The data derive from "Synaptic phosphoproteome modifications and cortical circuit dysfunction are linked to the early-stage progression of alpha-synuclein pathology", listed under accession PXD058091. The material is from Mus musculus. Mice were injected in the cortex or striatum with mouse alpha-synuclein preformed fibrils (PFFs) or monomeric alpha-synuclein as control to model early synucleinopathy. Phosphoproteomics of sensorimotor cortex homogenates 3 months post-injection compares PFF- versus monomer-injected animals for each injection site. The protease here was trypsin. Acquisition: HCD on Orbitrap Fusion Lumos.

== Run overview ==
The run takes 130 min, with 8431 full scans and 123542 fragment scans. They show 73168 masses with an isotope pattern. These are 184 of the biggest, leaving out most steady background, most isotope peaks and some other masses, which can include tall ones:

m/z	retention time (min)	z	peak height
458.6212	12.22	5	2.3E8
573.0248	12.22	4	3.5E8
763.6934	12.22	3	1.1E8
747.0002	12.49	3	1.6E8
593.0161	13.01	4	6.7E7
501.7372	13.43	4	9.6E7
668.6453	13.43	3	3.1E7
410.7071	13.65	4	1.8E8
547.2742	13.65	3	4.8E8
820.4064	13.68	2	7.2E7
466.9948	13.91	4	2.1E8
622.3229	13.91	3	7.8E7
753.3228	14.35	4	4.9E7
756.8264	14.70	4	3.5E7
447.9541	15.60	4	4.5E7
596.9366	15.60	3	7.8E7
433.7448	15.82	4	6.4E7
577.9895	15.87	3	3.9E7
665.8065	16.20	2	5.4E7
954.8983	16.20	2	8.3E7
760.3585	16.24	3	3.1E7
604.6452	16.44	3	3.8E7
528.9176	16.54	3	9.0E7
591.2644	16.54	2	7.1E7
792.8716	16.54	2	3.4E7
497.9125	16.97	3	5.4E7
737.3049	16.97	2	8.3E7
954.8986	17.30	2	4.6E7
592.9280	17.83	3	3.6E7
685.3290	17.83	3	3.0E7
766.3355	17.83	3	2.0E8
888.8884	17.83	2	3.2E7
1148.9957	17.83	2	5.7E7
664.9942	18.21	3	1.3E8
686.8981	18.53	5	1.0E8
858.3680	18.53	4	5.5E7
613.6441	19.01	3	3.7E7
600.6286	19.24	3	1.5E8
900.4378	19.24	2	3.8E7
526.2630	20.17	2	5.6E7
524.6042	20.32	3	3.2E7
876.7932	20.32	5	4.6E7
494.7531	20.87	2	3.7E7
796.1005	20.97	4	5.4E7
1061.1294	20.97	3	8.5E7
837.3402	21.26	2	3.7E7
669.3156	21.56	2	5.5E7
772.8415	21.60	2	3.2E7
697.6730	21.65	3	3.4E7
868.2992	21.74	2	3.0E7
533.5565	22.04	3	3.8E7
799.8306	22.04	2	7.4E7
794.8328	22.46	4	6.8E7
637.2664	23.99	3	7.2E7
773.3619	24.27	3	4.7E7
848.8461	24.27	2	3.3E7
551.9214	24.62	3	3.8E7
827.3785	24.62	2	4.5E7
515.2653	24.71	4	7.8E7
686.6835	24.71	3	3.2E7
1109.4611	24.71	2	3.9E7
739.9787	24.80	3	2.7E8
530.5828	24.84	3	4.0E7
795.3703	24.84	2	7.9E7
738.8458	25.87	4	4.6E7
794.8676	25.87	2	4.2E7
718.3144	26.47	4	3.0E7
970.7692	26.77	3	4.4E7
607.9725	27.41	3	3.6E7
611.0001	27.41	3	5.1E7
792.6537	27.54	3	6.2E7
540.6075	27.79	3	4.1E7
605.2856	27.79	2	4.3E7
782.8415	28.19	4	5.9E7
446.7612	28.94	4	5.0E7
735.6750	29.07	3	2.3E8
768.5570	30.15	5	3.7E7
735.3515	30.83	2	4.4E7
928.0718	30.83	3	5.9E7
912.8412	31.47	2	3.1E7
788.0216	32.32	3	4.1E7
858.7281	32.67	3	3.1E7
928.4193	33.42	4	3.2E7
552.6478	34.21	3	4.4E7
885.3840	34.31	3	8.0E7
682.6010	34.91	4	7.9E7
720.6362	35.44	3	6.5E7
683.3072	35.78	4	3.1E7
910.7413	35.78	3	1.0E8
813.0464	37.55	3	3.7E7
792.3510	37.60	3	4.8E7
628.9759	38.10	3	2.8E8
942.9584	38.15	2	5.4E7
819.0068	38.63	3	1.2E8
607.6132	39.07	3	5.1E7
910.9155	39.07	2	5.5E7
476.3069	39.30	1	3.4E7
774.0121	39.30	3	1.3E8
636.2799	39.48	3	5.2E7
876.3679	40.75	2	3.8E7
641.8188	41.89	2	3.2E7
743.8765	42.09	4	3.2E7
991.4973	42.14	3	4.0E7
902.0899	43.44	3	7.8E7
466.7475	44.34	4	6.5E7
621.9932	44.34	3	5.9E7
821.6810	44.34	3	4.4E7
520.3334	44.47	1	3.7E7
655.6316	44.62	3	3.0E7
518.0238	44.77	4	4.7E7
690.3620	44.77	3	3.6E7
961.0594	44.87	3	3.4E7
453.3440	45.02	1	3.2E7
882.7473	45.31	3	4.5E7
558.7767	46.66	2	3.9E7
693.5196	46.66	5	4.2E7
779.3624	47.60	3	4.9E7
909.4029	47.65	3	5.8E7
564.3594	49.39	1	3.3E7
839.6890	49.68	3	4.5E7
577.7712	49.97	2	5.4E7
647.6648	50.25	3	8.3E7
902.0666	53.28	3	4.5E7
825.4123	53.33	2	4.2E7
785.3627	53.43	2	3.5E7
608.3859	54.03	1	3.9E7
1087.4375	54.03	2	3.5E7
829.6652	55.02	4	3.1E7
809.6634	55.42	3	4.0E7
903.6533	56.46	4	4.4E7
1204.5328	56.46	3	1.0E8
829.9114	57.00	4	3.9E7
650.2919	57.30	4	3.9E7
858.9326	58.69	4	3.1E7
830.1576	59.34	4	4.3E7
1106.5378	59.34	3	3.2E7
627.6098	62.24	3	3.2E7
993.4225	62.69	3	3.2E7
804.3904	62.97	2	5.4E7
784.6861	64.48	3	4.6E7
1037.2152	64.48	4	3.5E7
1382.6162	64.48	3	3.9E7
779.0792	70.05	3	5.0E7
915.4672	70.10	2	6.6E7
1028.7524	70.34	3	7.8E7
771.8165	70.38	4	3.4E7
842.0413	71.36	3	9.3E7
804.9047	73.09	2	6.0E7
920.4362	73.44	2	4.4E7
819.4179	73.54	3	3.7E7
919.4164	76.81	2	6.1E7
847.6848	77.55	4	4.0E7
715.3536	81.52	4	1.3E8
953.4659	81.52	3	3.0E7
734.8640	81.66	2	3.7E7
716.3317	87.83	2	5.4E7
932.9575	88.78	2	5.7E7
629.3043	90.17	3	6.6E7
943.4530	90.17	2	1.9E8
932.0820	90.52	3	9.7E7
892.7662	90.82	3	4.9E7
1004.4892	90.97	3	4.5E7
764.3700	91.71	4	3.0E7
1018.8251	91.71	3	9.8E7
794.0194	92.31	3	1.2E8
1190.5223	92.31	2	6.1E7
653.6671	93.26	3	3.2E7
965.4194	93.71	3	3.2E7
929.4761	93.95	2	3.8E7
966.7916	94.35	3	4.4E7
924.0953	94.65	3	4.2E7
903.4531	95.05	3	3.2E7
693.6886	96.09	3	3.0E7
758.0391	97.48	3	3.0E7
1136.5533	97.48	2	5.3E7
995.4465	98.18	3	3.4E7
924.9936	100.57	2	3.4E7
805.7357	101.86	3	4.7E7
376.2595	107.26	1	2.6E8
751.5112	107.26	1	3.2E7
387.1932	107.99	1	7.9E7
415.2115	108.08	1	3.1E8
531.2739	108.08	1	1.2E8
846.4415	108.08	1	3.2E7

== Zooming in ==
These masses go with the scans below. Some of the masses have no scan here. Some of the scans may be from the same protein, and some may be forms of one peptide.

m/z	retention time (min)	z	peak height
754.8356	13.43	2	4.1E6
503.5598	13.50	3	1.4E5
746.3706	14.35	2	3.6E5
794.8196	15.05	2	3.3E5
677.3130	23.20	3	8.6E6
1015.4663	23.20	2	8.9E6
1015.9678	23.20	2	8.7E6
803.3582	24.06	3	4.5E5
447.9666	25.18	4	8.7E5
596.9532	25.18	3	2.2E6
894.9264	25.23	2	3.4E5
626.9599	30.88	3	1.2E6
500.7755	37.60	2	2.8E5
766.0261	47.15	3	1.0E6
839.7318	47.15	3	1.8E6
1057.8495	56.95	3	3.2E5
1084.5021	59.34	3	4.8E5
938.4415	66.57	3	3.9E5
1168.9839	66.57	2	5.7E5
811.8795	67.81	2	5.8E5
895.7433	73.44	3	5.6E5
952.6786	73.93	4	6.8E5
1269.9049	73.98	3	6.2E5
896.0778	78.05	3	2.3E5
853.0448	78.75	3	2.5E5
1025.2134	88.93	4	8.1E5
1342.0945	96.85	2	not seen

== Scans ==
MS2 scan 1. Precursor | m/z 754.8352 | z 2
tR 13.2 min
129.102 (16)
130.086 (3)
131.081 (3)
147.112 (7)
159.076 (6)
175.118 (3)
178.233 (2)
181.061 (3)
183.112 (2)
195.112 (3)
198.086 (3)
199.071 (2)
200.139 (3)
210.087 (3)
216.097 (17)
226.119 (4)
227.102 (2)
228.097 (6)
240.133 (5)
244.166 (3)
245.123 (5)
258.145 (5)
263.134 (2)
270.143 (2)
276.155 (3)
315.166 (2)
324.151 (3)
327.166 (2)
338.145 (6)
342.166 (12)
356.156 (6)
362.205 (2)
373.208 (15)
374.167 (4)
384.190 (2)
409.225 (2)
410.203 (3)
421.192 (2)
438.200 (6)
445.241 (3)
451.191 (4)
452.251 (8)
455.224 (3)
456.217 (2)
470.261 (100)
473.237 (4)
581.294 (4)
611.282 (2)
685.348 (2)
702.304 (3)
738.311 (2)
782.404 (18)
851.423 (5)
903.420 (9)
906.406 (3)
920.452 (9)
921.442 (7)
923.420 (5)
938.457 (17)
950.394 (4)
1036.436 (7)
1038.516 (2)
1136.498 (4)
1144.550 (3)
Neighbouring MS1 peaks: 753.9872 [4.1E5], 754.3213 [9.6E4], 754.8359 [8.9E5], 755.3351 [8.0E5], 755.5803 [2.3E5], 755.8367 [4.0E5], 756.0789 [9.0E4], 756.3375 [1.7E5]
Match: GTSQVSS[Phospho]PSQPPEK, probability 0.90; GTSQVS[Phospho]SPSQPPEK, probability 0.10
The site of the modification is ambiguous.
Matched peaks, taking the likeliest candidate: 147.112 -> y1, 276.155 -> y2, 373.208 -> y3, 470.261 -> y4, 685.348 -> y6, 782.404 -> y7, 1036.436 -> y9, 159.076 -> b2, 374.167 -> b4, 473.237 -> b5, 129.102 -> y1-H2O, 130.086 -> y1-NH3, 258.145 -> y2-H2O, 452.251 -> y4-H2O, 581.294 -> y5-NH3, 851.423 -> y8-H3PO4, 938.457 -> y9-H3PO4, 228.097 -> b3-H2O, 356.156 -> b4-H2O, 455.224 -> b5-H2O, 131.081 -> a2, 445.241 -> a5, 195.112 -> int. PP, 198.086 -> int. SQ-H2O, 216.097 -> int. SQ, 226.119 -> int. QP, 227.102 -> int. PE, 315.166 -> int. SQV, 410.203 -> int. PSQP

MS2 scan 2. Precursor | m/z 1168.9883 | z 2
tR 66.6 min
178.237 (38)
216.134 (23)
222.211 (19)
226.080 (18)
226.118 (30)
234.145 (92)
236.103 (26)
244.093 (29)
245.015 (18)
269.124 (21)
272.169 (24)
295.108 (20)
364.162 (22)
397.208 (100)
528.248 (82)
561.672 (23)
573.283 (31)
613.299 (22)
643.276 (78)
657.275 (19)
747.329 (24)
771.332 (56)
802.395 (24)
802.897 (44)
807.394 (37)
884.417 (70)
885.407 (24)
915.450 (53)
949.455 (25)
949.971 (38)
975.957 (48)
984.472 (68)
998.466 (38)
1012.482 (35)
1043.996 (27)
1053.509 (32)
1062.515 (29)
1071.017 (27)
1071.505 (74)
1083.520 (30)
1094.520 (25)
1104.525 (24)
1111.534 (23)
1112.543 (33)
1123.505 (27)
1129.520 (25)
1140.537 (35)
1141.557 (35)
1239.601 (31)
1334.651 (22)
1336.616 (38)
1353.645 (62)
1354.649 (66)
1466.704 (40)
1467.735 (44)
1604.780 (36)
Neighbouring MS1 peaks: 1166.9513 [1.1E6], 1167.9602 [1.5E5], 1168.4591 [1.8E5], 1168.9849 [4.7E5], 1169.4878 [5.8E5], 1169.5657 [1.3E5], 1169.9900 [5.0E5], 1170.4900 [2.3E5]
Match: SSS[Phospho]S[Phospho]PQHLNVQQLQDMYSK, probability 0.60; S[Phospho]SSS[Phospho]PQHLNVQQLQDMYSK, probability 0.25; SS[Phospho]SS[Phospho]PQHLNVQQLQDMYSK, probability 0.10
The site of the modification is ambiguous.
Matched peaks, taking the likeliest candidate: 234.145 -> y2, 397.208 -> y3, 528.248 -> y4, 643.276 -> y5, 771.332 -> y6, 884.417 -> y7, 1012.482 -> y8, 1140.537 -> y9, 1239.601 -> y10, 1353.645 -> y11, 802.395 -> y13(2+), 216.134 -> y2-H2O, 1123.505 -> y9-NH3, 1336.616 -> y11-NH3, 949.455 -> y16-H3PO4(2+), 244.093 -> b3-H3PO4, 226.118 -> int. PQ, 802.897 -> y13(2+)+i, 1354.649 -> y11+i

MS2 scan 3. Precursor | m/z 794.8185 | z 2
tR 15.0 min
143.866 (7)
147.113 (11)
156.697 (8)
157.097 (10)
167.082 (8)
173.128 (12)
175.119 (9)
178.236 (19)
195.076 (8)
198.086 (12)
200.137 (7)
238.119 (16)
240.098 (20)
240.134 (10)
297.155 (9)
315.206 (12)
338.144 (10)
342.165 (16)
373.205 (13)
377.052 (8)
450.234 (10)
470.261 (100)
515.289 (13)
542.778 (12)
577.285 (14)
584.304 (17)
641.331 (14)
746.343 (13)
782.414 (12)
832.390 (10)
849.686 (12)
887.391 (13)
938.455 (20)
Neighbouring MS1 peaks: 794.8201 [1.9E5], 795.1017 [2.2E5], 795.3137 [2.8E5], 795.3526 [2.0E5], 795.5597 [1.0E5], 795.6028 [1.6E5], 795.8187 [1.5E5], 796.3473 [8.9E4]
Match: GTS[Phospho]QVSS[Phospho]PSQPPEK, probability 0.40; GT[Phospho]SQVSS[Phospho]PSQPPEK, probability 0.25; GTS[Phospho]QVS[Phospho]SPSQPPEK, probability 0.15; GT[Phospho]SQVS[Phospho]SPSQPPEK, probability 0.05
The site of the modification is ambiguous.
Matched peaks, taking the likeliest candidate: 147.113 -> y1, 373.205 -> y3, 470.261 -> y4, 782.414 -> y7, 938.455 -> y9-H3PO4

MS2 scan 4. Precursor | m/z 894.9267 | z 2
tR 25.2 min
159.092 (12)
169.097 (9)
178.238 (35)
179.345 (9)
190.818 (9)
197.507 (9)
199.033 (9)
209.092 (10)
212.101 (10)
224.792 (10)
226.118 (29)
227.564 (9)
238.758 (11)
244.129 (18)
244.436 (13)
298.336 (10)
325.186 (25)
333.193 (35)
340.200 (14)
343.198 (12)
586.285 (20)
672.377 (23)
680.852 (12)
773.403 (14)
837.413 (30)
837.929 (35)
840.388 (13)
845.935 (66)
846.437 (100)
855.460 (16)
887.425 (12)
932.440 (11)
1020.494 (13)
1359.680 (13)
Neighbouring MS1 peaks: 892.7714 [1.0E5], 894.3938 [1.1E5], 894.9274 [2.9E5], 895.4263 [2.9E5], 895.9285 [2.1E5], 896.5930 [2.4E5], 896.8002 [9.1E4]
Match: DKVQDNHLS[Phospho]PNKWK, probability 0.90
Matched peaks: 333.193 -> y2, 837.413 -> y13(2+), 244.129 -> b2, 343.198 -> b3, 586.285 -> b5, 226.118 -> b2-H2O, 325.186 -> b3-H2O, 845.935 -> precursor-H3PO4(2+), 212.101 -> int. PN, 340.200 -> int. PNK, 159.092 -> immonium W, 846.437 -> precursor-H3PO4(2+)+i

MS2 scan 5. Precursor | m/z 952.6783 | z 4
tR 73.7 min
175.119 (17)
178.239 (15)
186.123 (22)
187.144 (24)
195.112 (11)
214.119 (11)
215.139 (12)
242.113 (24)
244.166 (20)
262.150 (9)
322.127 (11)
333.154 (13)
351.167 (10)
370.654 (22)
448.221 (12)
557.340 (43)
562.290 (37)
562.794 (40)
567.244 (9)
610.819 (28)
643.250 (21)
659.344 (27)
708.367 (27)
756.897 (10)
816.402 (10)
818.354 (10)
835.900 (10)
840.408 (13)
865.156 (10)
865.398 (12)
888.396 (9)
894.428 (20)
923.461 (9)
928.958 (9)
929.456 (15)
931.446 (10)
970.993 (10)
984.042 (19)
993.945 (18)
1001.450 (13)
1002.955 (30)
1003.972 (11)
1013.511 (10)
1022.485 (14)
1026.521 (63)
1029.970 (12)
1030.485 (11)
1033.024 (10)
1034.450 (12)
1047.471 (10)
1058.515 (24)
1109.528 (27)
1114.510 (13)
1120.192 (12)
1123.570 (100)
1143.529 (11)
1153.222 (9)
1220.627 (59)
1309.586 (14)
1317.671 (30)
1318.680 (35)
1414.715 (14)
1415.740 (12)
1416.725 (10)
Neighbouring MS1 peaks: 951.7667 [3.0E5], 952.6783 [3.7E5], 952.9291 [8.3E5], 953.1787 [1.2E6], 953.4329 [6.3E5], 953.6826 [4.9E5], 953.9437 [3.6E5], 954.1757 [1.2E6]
Match: TLGS[Phospho]QSFNTSDSTMLTPPSS[Phospho]PPPPPPPNEEPATLR, probability 0.10; TLGSQS[Phospho]FNTSDSTMLTPPSS[Phospho]PPPPPPPNEEPATLR, probability 0.05; TLGSQSFNTSDSTMLT[Phospho]PPSS[Phospho]PPPPPPPNEEPATLR, probability 0.05; TLGS[Phospho]QSFNTSDSTMLT[Phospho]PPSSPPPPPPPNEEPATLR, probability 0.05
The site of the modification is ambiguous.
Matched peaks, taking the likeliest candidate: 175.119 -> y1, 557.340 -> y5, 1026.521 -> y9, 1123.570 -> y10, 562.290 -> y10(2+), 1220.627 -> y11, 610.819 -> y11(2+), 1317.671 -> y12, 659.344 -> y12(2+), 215.139 -> b2, 186.123 -> y3-H2O(2+), 187.144 -> a2, 244.166 -> a3, 195.112 -> int. PP, 567.244 -> int. PPNEE, 643.250 -> int. PPSS[Phospho]PP, 562.794 -> y10(2+)+i, 1318.680 -> y12+i

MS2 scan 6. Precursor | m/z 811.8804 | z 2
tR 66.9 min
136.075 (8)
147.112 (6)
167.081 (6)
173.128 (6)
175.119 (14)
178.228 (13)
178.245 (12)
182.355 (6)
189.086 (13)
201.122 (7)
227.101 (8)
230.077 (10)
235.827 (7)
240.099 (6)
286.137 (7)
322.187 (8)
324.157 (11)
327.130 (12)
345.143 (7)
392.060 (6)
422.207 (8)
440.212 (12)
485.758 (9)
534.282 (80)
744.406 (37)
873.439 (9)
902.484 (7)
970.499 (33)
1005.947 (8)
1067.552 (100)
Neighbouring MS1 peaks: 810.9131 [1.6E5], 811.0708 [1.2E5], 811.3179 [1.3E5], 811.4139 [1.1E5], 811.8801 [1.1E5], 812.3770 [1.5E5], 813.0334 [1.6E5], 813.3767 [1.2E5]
Match: STSS[Phospho]LPPEPMEIVR, probability 0.50; STS[Phospho]SLPPEPMEIVR, probability 0.45
The site of the modification is ambiguous.
Matched peaks, taking the likeliest candidate: 175.119 -> y1, 744.406 -> y6, 873.439 -> y7, 970.499 -> y8, 485.758 -> y8(2+), 1067.552 -> y9, 534.282 -> y9(2+), 189.086 -> b2, 345.143 -> b4-H3PO4, 227.101 -> int. PE, 324.157 -> int. PPE

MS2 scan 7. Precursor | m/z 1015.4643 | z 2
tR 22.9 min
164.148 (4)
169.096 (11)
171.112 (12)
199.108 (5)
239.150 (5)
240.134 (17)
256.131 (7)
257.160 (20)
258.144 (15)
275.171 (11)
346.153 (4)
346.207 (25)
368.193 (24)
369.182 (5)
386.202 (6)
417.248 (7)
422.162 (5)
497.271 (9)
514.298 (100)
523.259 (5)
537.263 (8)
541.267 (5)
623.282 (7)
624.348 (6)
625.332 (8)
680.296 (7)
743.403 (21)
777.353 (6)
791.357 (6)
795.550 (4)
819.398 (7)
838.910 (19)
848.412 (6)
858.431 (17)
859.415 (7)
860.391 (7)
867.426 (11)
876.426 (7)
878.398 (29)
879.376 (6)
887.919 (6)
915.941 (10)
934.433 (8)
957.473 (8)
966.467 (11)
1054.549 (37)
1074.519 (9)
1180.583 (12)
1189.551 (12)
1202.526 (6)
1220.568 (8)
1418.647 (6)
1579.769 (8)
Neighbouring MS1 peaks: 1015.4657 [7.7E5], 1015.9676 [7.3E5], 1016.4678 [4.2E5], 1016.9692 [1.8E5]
Match: TPGPPSSQGS[Phospho]PVDTQPAAQK, probability 0.85; TPGPPSS[Phospho]QGSPVDTQPAAQK, probability 0.10
The site of the modification is ambiguous.
Matched peaks, taking the likeliest candidate: 275.171 -> y2, 346.207 -> y3, 417.248 -> y4, 514.298 -> y5, 743.403 -> y7, 858.431 -> y8, 1054.549 -> y10, 199.108 -> b2, 256.131 -> b3, 537.263 -> b6, 257.160 -> y2-H2O, 258.144 -> y2-NH3, 497.271 -> y5-NH3, 625.332 -> y6-NH3, 1180.583 -> y12-H3PO4, 1579.769 -> y16-H3PO4, 838.910 -> y17-H3PO4(2+), 867.426 -> y18-H3PO4(2+), 915.941 -> y19-H3PO4(2+), 791.357 -> b9-H2O, 878.398 -> b10-H3PO4, 1074.519 -> b12-H3PO4, 1189.551 -> b13-H3PO4, 1418.647 -> b15-H3PO4, 171.112 -> a2, 966.467 -> precursor-H3PO4(2+), 169.096 -> int. PA, 240.134 -> int. PAA, 368.193 -> int. QPAA

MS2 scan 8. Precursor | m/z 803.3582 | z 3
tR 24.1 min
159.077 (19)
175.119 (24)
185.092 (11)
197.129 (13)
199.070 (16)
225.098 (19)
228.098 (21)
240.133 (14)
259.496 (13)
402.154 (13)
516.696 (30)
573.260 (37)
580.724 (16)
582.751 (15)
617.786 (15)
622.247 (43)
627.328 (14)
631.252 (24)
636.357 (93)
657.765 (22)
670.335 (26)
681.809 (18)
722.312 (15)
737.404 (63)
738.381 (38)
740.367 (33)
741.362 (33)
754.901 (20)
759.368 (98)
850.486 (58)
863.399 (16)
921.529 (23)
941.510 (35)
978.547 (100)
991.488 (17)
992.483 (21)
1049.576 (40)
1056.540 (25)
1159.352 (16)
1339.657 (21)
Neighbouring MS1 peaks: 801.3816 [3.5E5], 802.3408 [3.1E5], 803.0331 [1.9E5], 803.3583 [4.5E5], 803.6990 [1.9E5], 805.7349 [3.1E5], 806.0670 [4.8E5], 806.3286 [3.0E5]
Match: SHS[Phospho]RQAS[Phospho]TDAGTAGALTPQHVR, probability 0.35; SHS[Phospho]RQAST[Phospho]DAGTAGALTPQHVR, probability 0.25; SHSRQAS[Phospho]T[Phospho]DAGTAGALTPQHVR, probability 0.20
The site of the modification is ambiguous.
Matched peaks, taking the likeliest candidate: 175.119 -> y1, 636.357 -> y5, 737.404 -> y6, 850.486 -> y7, 921.529 -> y8, 978.547 -> y9, 1049.576 -> y10, 225.098 -> b2, 516.696 -> b9-H3PO4(2+), 580.724 -> b11-H3PO4(2+), 631.252 -> b12-H3PO4(2+), 159.077 -> int. GT

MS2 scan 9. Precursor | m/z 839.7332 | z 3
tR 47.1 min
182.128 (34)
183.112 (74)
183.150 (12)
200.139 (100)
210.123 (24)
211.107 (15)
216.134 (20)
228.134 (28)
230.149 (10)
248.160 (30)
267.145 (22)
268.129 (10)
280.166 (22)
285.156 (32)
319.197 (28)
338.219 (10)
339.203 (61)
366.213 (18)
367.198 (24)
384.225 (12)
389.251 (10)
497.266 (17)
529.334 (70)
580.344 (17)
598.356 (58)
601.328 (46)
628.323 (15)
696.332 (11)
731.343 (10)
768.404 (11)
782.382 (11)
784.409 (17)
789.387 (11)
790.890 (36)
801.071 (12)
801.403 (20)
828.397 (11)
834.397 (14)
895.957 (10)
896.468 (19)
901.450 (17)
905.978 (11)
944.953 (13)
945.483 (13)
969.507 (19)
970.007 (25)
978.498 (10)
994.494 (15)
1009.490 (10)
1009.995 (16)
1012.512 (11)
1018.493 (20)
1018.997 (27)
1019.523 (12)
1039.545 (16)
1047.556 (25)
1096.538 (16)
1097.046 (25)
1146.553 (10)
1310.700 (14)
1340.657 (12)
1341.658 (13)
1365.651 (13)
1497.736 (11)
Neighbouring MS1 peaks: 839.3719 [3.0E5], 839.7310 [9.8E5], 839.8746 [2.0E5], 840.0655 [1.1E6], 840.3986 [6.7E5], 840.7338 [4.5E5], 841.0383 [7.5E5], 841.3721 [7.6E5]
Match: QVGVFSPARS[Phospho]PGTEEAKS[Phospho]PLATK, probability 0.80; QVGVFSPARSPGT[Phospho]EEAKS[Phospho]PLATK, probability 0.10
The site of the modification is ambiguous.
Matched peaks, taking the likeliest candidate: 248.160 -> y2, 319.197 -> y3, 529.334 -> y5, 696.332 -> y6, 228.134 -> b2, 285.156 -> b3, 384.225 -> b4, 230.149 -> y2-H2O, 598.356 -> y6-H3PO4, 1310.700 -> y13-H3PO4, 901.450 -> y17-H3PO4(2+), 944.953 -> y18-H3PO4(2+), 1018.493 -> y19-H3PO4(2+), 1096.538 -> y21-H3PO4(2+), 210.123 -> b2-H2O, 211.107 -> b2-NH3, 267.145 -> b3-H2O, 268.129 -> b3-NH3, 366.213 -> b4-H2O, 367.198 -> b4-NH3, 768.404 -> b8-H2O, 200.139 -> a2, 1018.997 -> y19-H3PO4(2+)+i, 1097.046 -> y21-H3PO4(2+)+i

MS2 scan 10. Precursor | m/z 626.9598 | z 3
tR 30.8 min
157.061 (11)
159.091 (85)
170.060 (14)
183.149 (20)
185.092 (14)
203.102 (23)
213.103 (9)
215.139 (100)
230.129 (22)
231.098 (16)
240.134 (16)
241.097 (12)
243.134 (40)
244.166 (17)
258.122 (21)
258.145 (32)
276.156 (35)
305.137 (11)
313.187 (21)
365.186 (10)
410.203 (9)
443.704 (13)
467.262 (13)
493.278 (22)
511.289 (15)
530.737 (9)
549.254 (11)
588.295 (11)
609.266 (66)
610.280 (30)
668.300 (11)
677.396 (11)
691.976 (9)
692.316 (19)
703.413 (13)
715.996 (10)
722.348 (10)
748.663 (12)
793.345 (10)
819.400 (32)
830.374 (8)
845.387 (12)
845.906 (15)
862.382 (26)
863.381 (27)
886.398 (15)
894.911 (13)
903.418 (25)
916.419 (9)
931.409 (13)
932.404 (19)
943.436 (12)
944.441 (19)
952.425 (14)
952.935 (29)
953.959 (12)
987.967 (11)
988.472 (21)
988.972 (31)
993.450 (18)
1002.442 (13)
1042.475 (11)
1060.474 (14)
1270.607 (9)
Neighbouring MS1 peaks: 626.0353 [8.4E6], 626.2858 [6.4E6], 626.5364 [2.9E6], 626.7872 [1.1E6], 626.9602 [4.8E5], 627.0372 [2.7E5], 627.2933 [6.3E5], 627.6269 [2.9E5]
Match: TEKNHFESSPLPTS[Phospho]PK, probability 0.90
Matched peaks: 244.166 -> y2, 609.266 -> y5, 305.137 -> y5(2+), 722.348 -> y6, 819.400 -> y7, 410.203 -> y7(2+), 231.098 -> b2, 886.398 -> b7, 443.704 -> b7(2+), 1060.474 -> b9, 530.737 -> b9(2+), 1270.607 -> b11, 313.187 -> y3-H3PO4, 511.289 -> y5-H3PO4, 203.102 -> a2

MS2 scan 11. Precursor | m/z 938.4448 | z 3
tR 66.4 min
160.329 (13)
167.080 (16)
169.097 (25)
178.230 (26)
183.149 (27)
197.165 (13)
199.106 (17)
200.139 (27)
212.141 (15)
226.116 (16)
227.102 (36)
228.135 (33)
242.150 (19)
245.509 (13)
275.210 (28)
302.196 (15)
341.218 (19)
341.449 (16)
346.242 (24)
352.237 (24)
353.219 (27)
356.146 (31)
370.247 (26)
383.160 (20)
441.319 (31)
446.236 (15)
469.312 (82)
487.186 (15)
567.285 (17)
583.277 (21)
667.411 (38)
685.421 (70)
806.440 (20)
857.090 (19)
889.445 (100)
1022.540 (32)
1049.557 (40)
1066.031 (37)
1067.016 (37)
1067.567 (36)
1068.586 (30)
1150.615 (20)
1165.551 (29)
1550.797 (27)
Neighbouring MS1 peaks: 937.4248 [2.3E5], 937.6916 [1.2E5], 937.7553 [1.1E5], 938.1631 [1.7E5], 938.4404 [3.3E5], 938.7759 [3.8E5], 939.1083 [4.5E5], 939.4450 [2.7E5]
Match: KLQVPTPEEMSNLT[Phospho]PESS[Phospho]PELAKK, probability 0.65; KLQVPTPEEMSNLT[Phospho]PES[Phospho]SPELAKK, probability 0.15; KLQVPTPEEMS[Phospho]NLTPESS[Phospho]PELAKK, probability 0.10
The site of the modification is ambiguous.
Matched peaks, taking the likeliest candidate: 275.210 -> y2, 346.242 -> y3, 685.421 -> y6, 1165.551 -> y10, 583.277 -> y10(2+), 370.247 -> b3, 469.312 -> b4, 667.411 -> b6, 1022.540 -> b9, 441.319 -> y4-H2O, 1067.567 -> y10-H3PO4, 352.237 -> b3-H2O, 353.219 -> b3-NH3, 1550.797 -> b14-H3PO4, 341.218 -> int. LQV, 356.146 -> int. PEE, 487.186 -> int. PEEM

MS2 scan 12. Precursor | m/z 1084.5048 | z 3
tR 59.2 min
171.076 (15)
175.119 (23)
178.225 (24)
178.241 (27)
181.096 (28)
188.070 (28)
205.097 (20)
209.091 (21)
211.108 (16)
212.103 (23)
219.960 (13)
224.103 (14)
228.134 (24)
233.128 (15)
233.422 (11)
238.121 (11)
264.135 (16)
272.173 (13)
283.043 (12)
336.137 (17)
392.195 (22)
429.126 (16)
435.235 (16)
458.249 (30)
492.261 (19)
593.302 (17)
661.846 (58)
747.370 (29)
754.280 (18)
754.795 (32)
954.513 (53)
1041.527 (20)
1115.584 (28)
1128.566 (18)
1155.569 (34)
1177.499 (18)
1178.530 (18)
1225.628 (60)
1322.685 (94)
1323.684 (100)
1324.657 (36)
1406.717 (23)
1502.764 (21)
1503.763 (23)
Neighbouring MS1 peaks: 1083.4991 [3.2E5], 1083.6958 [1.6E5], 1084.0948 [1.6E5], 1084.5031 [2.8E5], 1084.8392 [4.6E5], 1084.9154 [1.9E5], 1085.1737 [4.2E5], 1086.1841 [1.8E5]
Match: GTPVHTPKES[Phospho]PAGTPNPT[Phospho]PPSSPSVGGVPWR, probability 0.35; GTPVHTPKES[Phospho]PAGT[Phospho]PNPTPPSSPSVGGVPWR, probability 0.35; GTPVHTPKESPAGT[Phospho]PNPT[Phospho]PPSSPSVGGVPWR, probability 0.20
The site of the modification is ambiguous.
Matched peaks, taking the likeliest candidate: 175.119 -> y1, 458.249 -> y3, 954.513 -> y9, 1041.527 -> y10, 1128.566 -> y11, 1225.628 -> y12, 1322.685 -> y13, 661.846 -> y13(2+), 492.261 -> b5, 593.302 -> b6, 1502.764 -> y15-H3PO4, 238.121 -> b3-H2O, 228.134 -> a3, 435.235 -> int. TPVH, 1323.684 -> y13+i, 1503.763 -> y15-H3PO4+i

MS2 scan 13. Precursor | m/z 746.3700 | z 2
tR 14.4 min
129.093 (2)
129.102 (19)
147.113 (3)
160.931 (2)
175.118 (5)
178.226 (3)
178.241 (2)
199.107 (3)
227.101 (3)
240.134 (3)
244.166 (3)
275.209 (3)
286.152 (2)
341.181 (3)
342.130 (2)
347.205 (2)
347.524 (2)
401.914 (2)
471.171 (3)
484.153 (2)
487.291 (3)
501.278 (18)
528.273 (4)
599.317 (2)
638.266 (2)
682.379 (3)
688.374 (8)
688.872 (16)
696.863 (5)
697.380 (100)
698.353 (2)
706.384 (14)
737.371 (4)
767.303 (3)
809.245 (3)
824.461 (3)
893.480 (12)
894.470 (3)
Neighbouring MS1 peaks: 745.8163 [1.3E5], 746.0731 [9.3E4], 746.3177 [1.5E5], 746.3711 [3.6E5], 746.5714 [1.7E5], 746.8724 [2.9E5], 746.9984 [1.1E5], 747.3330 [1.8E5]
Match: REIEAPKS[Phospho]PGTAR, probability 0.99
Matched peaks: 175.118 -> y1, 347.205 -> y3, 501.278 -> y5, 286.152 -> b2, 528.273 -> b4, 599.317 -> b5, 824.461 -> b7, 893.480 -> b8-H3PO4, 697.380 -> precursor-H3PO4(2+), 737.371 -> precursor-H2O(2+)

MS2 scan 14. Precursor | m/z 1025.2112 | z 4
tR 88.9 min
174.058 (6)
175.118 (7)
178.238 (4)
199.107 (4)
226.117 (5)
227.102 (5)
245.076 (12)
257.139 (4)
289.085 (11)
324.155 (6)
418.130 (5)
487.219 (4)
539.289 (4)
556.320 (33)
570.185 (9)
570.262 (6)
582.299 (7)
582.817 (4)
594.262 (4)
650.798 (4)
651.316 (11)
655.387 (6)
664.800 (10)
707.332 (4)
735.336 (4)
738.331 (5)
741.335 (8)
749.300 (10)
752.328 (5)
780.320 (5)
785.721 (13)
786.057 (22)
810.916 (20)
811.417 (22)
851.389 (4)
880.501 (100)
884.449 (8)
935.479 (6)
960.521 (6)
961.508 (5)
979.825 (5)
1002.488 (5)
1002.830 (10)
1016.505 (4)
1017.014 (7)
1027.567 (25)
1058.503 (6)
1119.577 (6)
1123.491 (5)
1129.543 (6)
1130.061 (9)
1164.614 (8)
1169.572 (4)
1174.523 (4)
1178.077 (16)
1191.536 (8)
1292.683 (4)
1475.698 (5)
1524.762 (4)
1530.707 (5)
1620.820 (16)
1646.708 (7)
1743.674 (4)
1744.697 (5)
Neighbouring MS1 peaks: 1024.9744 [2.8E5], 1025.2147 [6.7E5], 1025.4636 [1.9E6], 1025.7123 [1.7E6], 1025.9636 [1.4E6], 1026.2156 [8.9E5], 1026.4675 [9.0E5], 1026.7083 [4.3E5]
Match: [Acetyl]-MDETS[Phospho]PLVS[Phospho]PERAQPPEYTFPSGSGAHFPQVPGGAVR, probability 0.70; [Acetyl]-MDET[Phospho]SPLVS[Phospho]PERAQPPEYTFPSGSGAHFPQVPGGAVR, probability 0.10; [Acetyl]-MDET[Phospho]S[Phospho]PLVSPERAQPPEYTFPSGSGAHFPQVPGGAVR, probability 0.05
The site of the modification is ambiguous.
Matched peaks, taking the likeliest candidate: 175.118 -> y1, 556.320 -> y6, 655.387 -> y7, 880.501 -> y9, 1027.567 -> y10, 582.817 -> y11(2+), 1292.683 -> y13, 1620.820 -> y17, 810.916 -> y17(2+), 884.449 -> y18(2+), 1016.505 -> y20(2+), 1129.543 -> y22(2+), 1178.077 -> y23(2+), 785.721 -> y23(3+), 174.058 -> b1, 289.085 -> b2, 418.130 -> b3, 1743.674 -> b14, 539.289 -> y6-NH3, 1169.572 -> y23-NH3(2+), 199.107 -> int. PE-CO, 226.117 -> int. QP, 227.102 -> int. PE, 245.076 -> int. DE, 324.155 -> int. PPE, 487.219 -> int. PPEY, 582.299 -> int. PERAQ, 735.336 -> int. PPEYTF, 786.057 -> y23(3+)+i, 811.417 -> y17(2+)+i, 1017.014 -> y20(2+)+i

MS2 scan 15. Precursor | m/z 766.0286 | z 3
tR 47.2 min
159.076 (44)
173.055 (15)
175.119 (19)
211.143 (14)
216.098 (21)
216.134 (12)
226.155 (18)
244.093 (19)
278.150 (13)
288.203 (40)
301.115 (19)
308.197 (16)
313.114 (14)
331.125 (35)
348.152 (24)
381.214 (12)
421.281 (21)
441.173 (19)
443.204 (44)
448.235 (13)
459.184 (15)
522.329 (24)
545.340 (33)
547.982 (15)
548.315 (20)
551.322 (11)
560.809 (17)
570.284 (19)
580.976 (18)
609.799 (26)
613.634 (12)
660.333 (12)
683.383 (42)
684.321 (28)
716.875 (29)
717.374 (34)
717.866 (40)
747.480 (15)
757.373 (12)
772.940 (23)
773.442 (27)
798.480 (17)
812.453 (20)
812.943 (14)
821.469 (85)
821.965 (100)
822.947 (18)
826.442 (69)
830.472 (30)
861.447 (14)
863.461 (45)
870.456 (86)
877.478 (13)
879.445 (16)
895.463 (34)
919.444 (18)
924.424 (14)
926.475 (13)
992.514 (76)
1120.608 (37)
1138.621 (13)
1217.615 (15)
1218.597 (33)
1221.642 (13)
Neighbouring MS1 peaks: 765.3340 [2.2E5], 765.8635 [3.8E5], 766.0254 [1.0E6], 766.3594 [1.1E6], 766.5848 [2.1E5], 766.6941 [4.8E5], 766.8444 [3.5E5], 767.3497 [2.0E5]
Match: SAGDQPPLLTPKS[Phospho]PS[Phospho]DKELR, probability 0.95
Matched peaks: 175.119 -> y1, 288.203 -> y2, 545.340 -> y4, 924.424 -> y7, 919.444 -> y15(2+), 159.076 -> b2, 216.098 -> b3, 331.125 -> b4, 459.184 -> b5, 826.442 -> y7-H3PO4, 1218.597 -> y10-H3PO4, 609.799 -> y10-H3PO4(2+), 870.456 -> y15-H3PO4(2+), 313.114 -> b4-H2O, 441.173 -> b5-H2O, 861.447 -> b9-H2O, 244.093 -> int. AGD, 301.115 -> int. GDQ, 308.197 -> int. PPL, 421.281 -> int. PPLL, 522.329 -> int. PPLLT

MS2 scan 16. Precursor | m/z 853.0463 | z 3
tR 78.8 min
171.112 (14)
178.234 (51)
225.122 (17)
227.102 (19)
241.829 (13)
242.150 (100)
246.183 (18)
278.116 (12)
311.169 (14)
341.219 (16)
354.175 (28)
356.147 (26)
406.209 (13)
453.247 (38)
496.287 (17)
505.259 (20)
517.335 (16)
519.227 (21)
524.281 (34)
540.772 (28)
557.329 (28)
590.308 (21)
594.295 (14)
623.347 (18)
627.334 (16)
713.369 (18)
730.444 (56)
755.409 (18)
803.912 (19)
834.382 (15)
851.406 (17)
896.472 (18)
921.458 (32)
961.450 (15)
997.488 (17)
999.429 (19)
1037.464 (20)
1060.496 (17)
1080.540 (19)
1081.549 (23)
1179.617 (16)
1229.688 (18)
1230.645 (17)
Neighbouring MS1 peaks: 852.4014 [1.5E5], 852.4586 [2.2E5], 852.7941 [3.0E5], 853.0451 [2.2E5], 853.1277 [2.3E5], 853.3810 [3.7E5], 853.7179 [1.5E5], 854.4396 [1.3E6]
Match: LQVPTPEEMSNLT[Phospho]PESS[Phospho]PELAK, probability 0.35; LQVPT[Phospho]PEEMSNLTPESS[Phospho]PELAK, probability 0.10; LQVPTPEEMSNLT[Phospho]PES[Phospho]SPELAK, probability 0.10
The site of the modification is ambiguous.
Matched peaks, taking the likeliest candidate: 557.329 -> y5, 1037.464 -> y9, 519.227 -> y9(2+), 242.150 -> b2, 341.219 -> b3, 225.122 -> b2-NH3, 356.147 -> int. PEE
Probably mixed in: TKEQASHLGGAVFSGAGNIAAATGLVK, charge 3, m/z 852.46; its peaks: 246.183 -> y2, 517.335 -> y5, 730.444 -> y8, 1080.540 -> b11, 1179.617 -> b12, 1229.688 -> y14

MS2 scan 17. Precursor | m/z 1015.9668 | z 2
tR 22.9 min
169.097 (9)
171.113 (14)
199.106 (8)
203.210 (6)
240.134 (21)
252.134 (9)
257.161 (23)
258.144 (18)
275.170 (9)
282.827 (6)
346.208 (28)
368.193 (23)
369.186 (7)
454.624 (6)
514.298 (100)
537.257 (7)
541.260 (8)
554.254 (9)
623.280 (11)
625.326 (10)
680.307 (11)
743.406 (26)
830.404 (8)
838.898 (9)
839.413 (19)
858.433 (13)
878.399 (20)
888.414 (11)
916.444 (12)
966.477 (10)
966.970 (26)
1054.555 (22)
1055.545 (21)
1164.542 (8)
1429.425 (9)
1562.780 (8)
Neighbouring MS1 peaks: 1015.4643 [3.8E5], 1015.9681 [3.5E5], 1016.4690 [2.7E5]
Match: TPGPPSSQGS[Phospho]PVDTQPAAQK as its M+1 isotope, probability 0.70; TPGPPSS[Phospho]QGSPVDTQPAAQK as its M+1 isotope, probability 0.15; TPGPPS[Phospho]SQGSPVDTQPAAQK as its M+1 isotope, probability 0.05
The site of the modification is ambiguous.
Matched peaks, taking the likeliest candidate: 275.170 -> y2, 346.208 -> y3, 514.298 -> y5, 743.406 -> y7, 858.433 -> y8, 1054.555 -> y10, 199.106 -> b2, 257.161 -> y2-H2O, 258.144 -> y2-NH3, 625.326 -> y6-NH3, 878.399 -> b10-H3PO4, 171.113 -> a2, 966.477 -> precursor-H3PO4(2+), 169.097 -> int. PA, 240.134 -> int. PAA, 252.134 -> int. PGP, 368.193 -> int. QPAA, 541.260 -> int. PVDTQ, 554.254 -> int. PPSSQG

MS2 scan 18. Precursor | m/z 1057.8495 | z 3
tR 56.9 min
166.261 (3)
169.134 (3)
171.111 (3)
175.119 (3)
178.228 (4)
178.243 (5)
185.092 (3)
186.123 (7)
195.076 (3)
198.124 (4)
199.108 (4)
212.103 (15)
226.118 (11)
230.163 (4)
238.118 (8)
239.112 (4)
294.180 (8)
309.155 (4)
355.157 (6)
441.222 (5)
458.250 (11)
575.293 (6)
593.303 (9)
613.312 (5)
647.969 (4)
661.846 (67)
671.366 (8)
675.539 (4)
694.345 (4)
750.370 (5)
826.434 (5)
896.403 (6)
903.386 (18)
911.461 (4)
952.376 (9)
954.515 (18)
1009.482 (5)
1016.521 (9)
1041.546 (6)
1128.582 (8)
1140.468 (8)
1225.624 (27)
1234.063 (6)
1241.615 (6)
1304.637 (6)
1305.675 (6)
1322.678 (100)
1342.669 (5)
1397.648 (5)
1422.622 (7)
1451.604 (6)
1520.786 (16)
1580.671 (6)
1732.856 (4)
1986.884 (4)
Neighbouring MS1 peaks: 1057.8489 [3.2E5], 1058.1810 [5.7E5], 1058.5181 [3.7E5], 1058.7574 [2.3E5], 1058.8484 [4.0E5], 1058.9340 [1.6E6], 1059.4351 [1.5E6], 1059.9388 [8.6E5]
Match: GTPVHTPKES[Phospho]PAGTPNPTPPSSPSVGGVPWR, probability 0.75; GTPVHTPKESPAGT[Phospho]PNPTPPSSPSVGGVPWR, probability 0.10
The site of the modification is ambiguous.
Matched peaks, taking the likeliest candidate: 175.119 -> y1, 458.250 -> y3, 671.366 -> y6, 954.515 -> y9, 1041.546 -> y10, 1128.582 -> y11, 1225.624 -> y12, 613.312 -> y12(2+), 1322.678 -> y13, 661.846 -> y13(2+), 1520.786 -> y15, 593.303 -> b6, 441.222 -> y3-NH3, 1305.675 -> y13-NH3, 238.118 -> b3-H2O, 575.293 -> b6-H2O, 1016.521 -> b10-H3PO4, 1342.669 -> b14-H3PO4, 1422.622 -> b14-H2O, 1397.648 -> b29-NH3(2+), 171.111 -> int. TP-CO, 185.092 -> int. PS, 199.108 -> int. TP, 212.103 -> int. PN, 226.118 -> int. PAG, 239.112 -> int. HT, 309.155 -> int. PNP

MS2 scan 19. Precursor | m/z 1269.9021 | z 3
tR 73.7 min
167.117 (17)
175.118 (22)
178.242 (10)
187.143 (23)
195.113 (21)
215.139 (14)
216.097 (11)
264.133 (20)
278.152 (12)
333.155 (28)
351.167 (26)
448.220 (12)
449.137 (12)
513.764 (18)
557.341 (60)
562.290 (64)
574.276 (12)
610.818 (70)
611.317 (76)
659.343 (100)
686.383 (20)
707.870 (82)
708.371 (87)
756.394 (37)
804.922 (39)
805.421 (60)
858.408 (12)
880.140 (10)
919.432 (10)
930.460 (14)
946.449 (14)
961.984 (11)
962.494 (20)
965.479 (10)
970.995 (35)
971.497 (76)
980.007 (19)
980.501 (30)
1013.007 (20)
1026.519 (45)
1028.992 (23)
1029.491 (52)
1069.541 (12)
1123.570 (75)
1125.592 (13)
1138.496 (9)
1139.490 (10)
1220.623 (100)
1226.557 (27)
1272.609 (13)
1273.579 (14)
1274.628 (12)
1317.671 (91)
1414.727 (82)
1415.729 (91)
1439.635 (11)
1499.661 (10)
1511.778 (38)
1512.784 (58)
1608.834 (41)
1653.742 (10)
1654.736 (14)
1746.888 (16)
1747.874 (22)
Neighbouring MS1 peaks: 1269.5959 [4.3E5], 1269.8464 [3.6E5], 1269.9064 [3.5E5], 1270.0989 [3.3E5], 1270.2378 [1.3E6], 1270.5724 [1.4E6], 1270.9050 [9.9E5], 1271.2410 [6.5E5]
Match: TLGSQSFNTSDSTMLT[Phospho]PPSS[Phospho]PPPPPPPNEEPATLR, probability 0.20; TLGSQSFNTSDS[Phospho]TMLTPPSS[Phospho]PPPPPPPNEEPATLR, probability 0.15; TLGSQSFNTSDST[Phospho]MLTPPSS[Phospho]PPPPPPPNEEPATLR, probability 0.10; TLGSQSFNTS[Phospho]DSTMLTPPSS[Phospho]PPPPPPPNEEPATLR, probability 0.05
The site of the modification is ambiguous.
Matched peaks, taking the likeliest candidate: 175.118 -> y1, 557.341 -> y5, 686.383 -> y6, 1026.519 -> y9, 513.764 -> y9(2+), 1123.570 -> y10, 562.290 -> y10(2+), 1220.623 -> y11, 610.818 -> y11(2+), 1317.671 -> y12, 659.343 -> y12(2+), 1414.727 -> y13, 707.870 -> y13(2+), 1511.778 -> y14, 756.394 -> y14(2+), 1608.834 -> y15, 804.922 -> y15(2+), 1028.992 -> y19(2+), 215.139 -> b2, 574.276 -> b6, 1138.496 -> b11, 980.007 -> y19-H3PO4(2+), 1653.742 -> b16-H3PO4, 187.143 -> a2, 167.117 -> int. PP-CO, 195.113 -> int. PP, 216.097 -> int. SQ, 611.317 -> y11(2+)+i, 708.371 -> y13(2+)+i, 805.421 -> y15(2+)+i, 980.501 -> y19-H3PO4(2+)+i, 1029.491 -> y19(2+)+i, 1139.490 -> b11+i, 1415.729 -> y13+i, 1512.784 -> y14+i, 1654.736 -> b16-H3PO4+i

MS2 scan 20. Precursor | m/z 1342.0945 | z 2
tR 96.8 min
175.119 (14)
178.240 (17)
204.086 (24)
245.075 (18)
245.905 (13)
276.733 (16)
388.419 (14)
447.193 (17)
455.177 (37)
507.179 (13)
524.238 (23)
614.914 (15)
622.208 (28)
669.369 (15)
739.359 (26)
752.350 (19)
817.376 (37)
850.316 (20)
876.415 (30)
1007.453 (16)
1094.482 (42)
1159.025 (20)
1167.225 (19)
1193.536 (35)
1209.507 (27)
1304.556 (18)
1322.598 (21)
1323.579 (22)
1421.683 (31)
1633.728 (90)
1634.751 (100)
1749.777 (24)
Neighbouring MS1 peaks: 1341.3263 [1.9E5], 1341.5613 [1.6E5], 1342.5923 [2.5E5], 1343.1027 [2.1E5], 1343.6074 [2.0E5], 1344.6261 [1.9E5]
Match: S[Phospho]LPSLEDIDPDVLDSMHSLGC[Carbamidomethyl]FR, probability 0.60; SLPS[Phospho]LEDIDPDVLDSMHSLGC[Carbamidomethyl]FR, probability 0.30
The site of the modification is ambiguous.
Matched peaks, taking the likeliest candidate: 175.119 -> y1, 739.359 -> y6, 876.415 -> y7, 1007.453 -> y8, 1094.482 -> y9, 1209.507 -> y10, 1322.598 -> y11, 1421.683 -> y12, 1633.728 -> y14, 817.376 -> y14(2+), 1193.536 -> y21-NH3(2+), 245.075 -> int. ED, 447.193 -> int. LDSM

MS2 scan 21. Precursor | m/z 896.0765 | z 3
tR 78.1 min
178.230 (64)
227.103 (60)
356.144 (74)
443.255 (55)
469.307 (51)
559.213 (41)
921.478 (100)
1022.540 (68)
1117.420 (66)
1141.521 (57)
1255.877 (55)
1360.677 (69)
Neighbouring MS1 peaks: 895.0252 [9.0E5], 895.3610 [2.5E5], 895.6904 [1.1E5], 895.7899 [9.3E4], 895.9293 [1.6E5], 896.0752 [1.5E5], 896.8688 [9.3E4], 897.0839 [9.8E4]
Match: KLQVPTPEEMSNLTPES[Phospho]S[Phospho]PELAK as its M+1 isotope, probability 0.45
Matched peaks: 1117.420 -> y9, 559.213 -> y9(2+), 469.307 -> b4, 1022.540 -> b9, 443.255 -> y4-NH3, 356.144 -> int. PEE

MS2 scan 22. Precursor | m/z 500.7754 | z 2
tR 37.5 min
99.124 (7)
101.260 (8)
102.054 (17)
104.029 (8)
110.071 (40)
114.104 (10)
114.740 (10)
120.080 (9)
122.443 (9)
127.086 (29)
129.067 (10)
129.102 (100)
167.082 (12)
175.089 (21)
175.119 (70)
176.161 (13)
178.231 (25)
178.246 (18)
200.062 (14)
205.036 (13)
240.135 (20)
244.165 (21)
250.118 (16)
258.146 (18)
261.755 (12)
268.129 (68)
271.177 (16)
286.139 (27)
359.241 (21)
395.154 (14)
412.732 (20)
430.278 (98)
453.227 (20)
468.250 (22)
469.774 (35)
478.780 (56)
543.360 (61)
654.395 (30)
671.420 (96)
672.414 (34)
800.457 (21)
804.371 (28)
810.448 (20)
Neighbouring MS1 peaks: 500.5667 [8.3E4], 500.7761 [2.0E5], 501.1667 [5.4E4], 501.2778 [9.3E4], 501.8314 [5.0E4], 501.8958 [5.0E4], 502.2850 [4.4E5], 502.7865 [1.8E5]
Match: not identified

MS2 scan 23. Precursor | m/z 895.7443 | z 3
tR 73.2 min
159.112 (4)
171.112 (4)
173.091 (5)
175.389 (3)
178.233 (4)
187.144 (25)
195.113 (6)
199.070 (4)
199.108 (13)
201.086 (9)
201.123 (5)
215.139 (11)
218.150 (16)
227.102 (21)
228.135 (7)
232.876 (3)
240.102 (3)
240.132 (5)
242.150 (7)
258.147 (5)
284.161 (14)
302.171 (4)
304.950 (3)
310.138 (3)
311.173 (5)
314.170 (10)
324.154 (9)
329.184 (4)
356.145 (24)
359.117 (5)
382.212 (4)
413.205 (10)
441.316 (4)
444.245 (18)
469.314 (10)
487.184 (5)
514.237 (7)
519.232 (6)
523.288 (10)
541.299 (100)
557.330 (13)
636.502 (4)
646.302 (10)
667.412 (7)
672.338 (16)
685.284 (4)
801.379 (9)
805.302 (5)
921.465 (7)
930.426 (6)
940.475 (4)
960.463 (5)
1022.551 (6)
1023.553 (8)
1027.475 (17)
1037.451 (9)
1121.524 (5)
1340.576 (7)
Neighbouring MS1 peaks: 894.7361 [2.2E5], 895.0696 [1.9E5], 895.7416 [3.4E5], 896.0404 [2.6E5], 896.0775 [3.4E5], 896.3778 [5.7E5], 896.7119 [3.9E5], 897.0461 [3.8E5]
Match: KLQVPTPEEMSNLT[Phospho]PESS[Phospho]PELAK, probability 0.60; KLQVPTPEEMSNLT[Phospho]PES[Phospho]SPELAK, probability 0.20; KLQVPTPEEMS[Phospho]NLTPESS[Phospho]PELAK, probability 0.05
The site of the modification is ambiguous.
Matched peaks, taking the likeliest candidate: 218.150 -> y2, 557.330 -> y5, 1037.451 -> y9, 519.232 -> y9(2+), 469.314 -> b4, 667.412 -> b6, 1022.551 -> b9, 201.123 -> y2-NH3, 441.316 -> a4

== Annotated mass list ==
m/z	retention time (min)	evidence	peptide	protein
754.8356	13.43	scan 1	GTSQVSS[Phospho]PSQPPEK (site uncertain)	Mical3
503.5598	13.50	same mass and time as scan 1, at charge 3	GTSQVSS[Phospho]PSQPPEK (site uncertain)	Mical3
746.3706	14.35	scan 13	REIEAPKS[Phospho]PGTAR	Synj1
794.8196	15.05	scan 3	GTS[Phospho]QVSS[Phospho]PSQPPEK (site uncertain)	Mical3
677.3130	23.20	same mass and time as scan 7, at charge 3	TPGPPSSQGS[Phospho]PVDTQPAAQK (site uncertain)	Synj1
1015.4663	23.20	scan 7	TPGPPSSQGS[Phospho]PVDTQPAAQK (site uncertain)	Synj1
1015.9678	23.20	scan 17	TPGPPSSQGS[Phospho]PVDTQPAAQK as its M+1 isotope (site uncertain)	Synj1
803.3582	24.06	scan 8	SHS[Phospho]RQAS[Phospho]TDAGTAGALTPQHVR (only a guess)	Yap1, if the peptide is right
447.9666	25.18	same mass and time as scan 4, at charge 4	DKVQDNHLS[Phospho]PNKWK	Kcnb1
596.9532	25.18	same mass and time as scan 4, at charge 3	DKVQDNHLS[Phospho]PNKWK	Kcnb1
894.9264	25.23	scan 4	DKVQDNHLS[Phospho]PNKWK	Kcnb1
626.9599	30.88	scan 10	TEKNHFESSPLPTS[Phospho]PK	Kcnb1
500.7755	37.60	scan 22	unassigned	-
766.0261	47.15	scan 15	SAGDQPPLLTPKS[Phospho]PS[Phospho]DKELR	Mical3
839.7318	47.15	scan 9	QVGVFSPARS[Phospho]PGTEEAKS[Phospho]PLATK (site uncertain)	Mical3
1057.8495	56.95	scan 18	GTPVHTPKES[Phospho]PAGTPNPTPPSSPSVGGVPWR (site uncertain)	Brsk2
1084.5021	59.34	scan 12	GTPVHTPKES[Phospho]PAGTPNPT[Phospho]PPSSPSVGGVPWR (site uncertain)	Brsk2
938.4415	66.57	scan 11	KLQVPTPEEMSNLT[Phospho]PESS[Phospho]PELAKK (site uncertain)	Brsk2
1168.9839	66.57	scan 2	SSS[Phospho]S[Phospho]PQHLNVQQLQDMYSK (site uncertain)	Kcnb1
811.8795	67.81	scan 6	STSS[Phospho]LPPEPMEIVR (site uncertain)	Kcnb1
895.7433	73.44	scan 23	KLQVPTPEEMSNLT[Phospho]PESS[Phospho]PELAK (site uncertain)	Brsk2
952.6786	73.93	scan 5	TLGS[Phospho]QSFNTSDSTMLTPPSS[Phospho]PPPPPPPNEEPATLR (only a guess)	Mical3, if the peptide is right
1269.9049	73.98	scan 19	TLGSQSFNTSDSTMLT[Phospho]PPSS[Phospho]PPPPPPPNEEPATLR (only a guess)	Mical3, if the peptide is right
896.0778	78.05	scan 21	KLQVPTPEEMSNLTPES[Phospho]S[Phospho]PELAK as its M+1 isotope (only a guess)	Brsk2, if the peptide is right
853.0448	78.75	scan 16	LQVPTPEEMSNLT[Phospho]PESS[Phospho]PELAK (only a guess)	Brsk2, if the peptide is right
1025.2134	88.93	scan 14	[Acetyl]-MDETS[Phospho]PLVS[Phospho]PERAQPPEYTFPSGSGAHFPQVPGGAVR (site uncertain)	Pi4k2a
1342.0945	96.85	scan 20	S[Phospho]LPSLEDIDPDVLDSMHSLGC[Carbamidomethyl]FR (site uncertain)	Brsk2

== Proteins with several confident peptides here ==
- Scans 1, 3, 9 and 15: 3 peptides of [F-actin]-monooxygenase MICAL3 (Mical3, Q8CJ19). These scans cover residues 1148-1184 and 1392-1411 of its 1993 residues. Scans 5 and 19 may belong here too.
- Scans 2, 4, 6 and 10: 4 peptides of Potassium voltage-gated channel subfamily B member 1 (Kcnb1, Q03717). These scans cover residues 12-25, 476-489, 517-535 and 791-806 of its 857 residues.
- Scans 7, 13 and 17: 2 peptides of Synaptojanin-1 (Synj1, Q8CHC4). These scans cover residues 1075-1094 and 1153-1165 of its 1574 residues.
- Scans 11, 12, 18, 20 and 23: 4 peptides of Serine/threonine-protein kinase BRSK2 (Brsk2, Q69Z98). These scans cover residues 292-314, 447-477 and 497-520 of its 735 residues. Scans 16 and 21 may belong here too.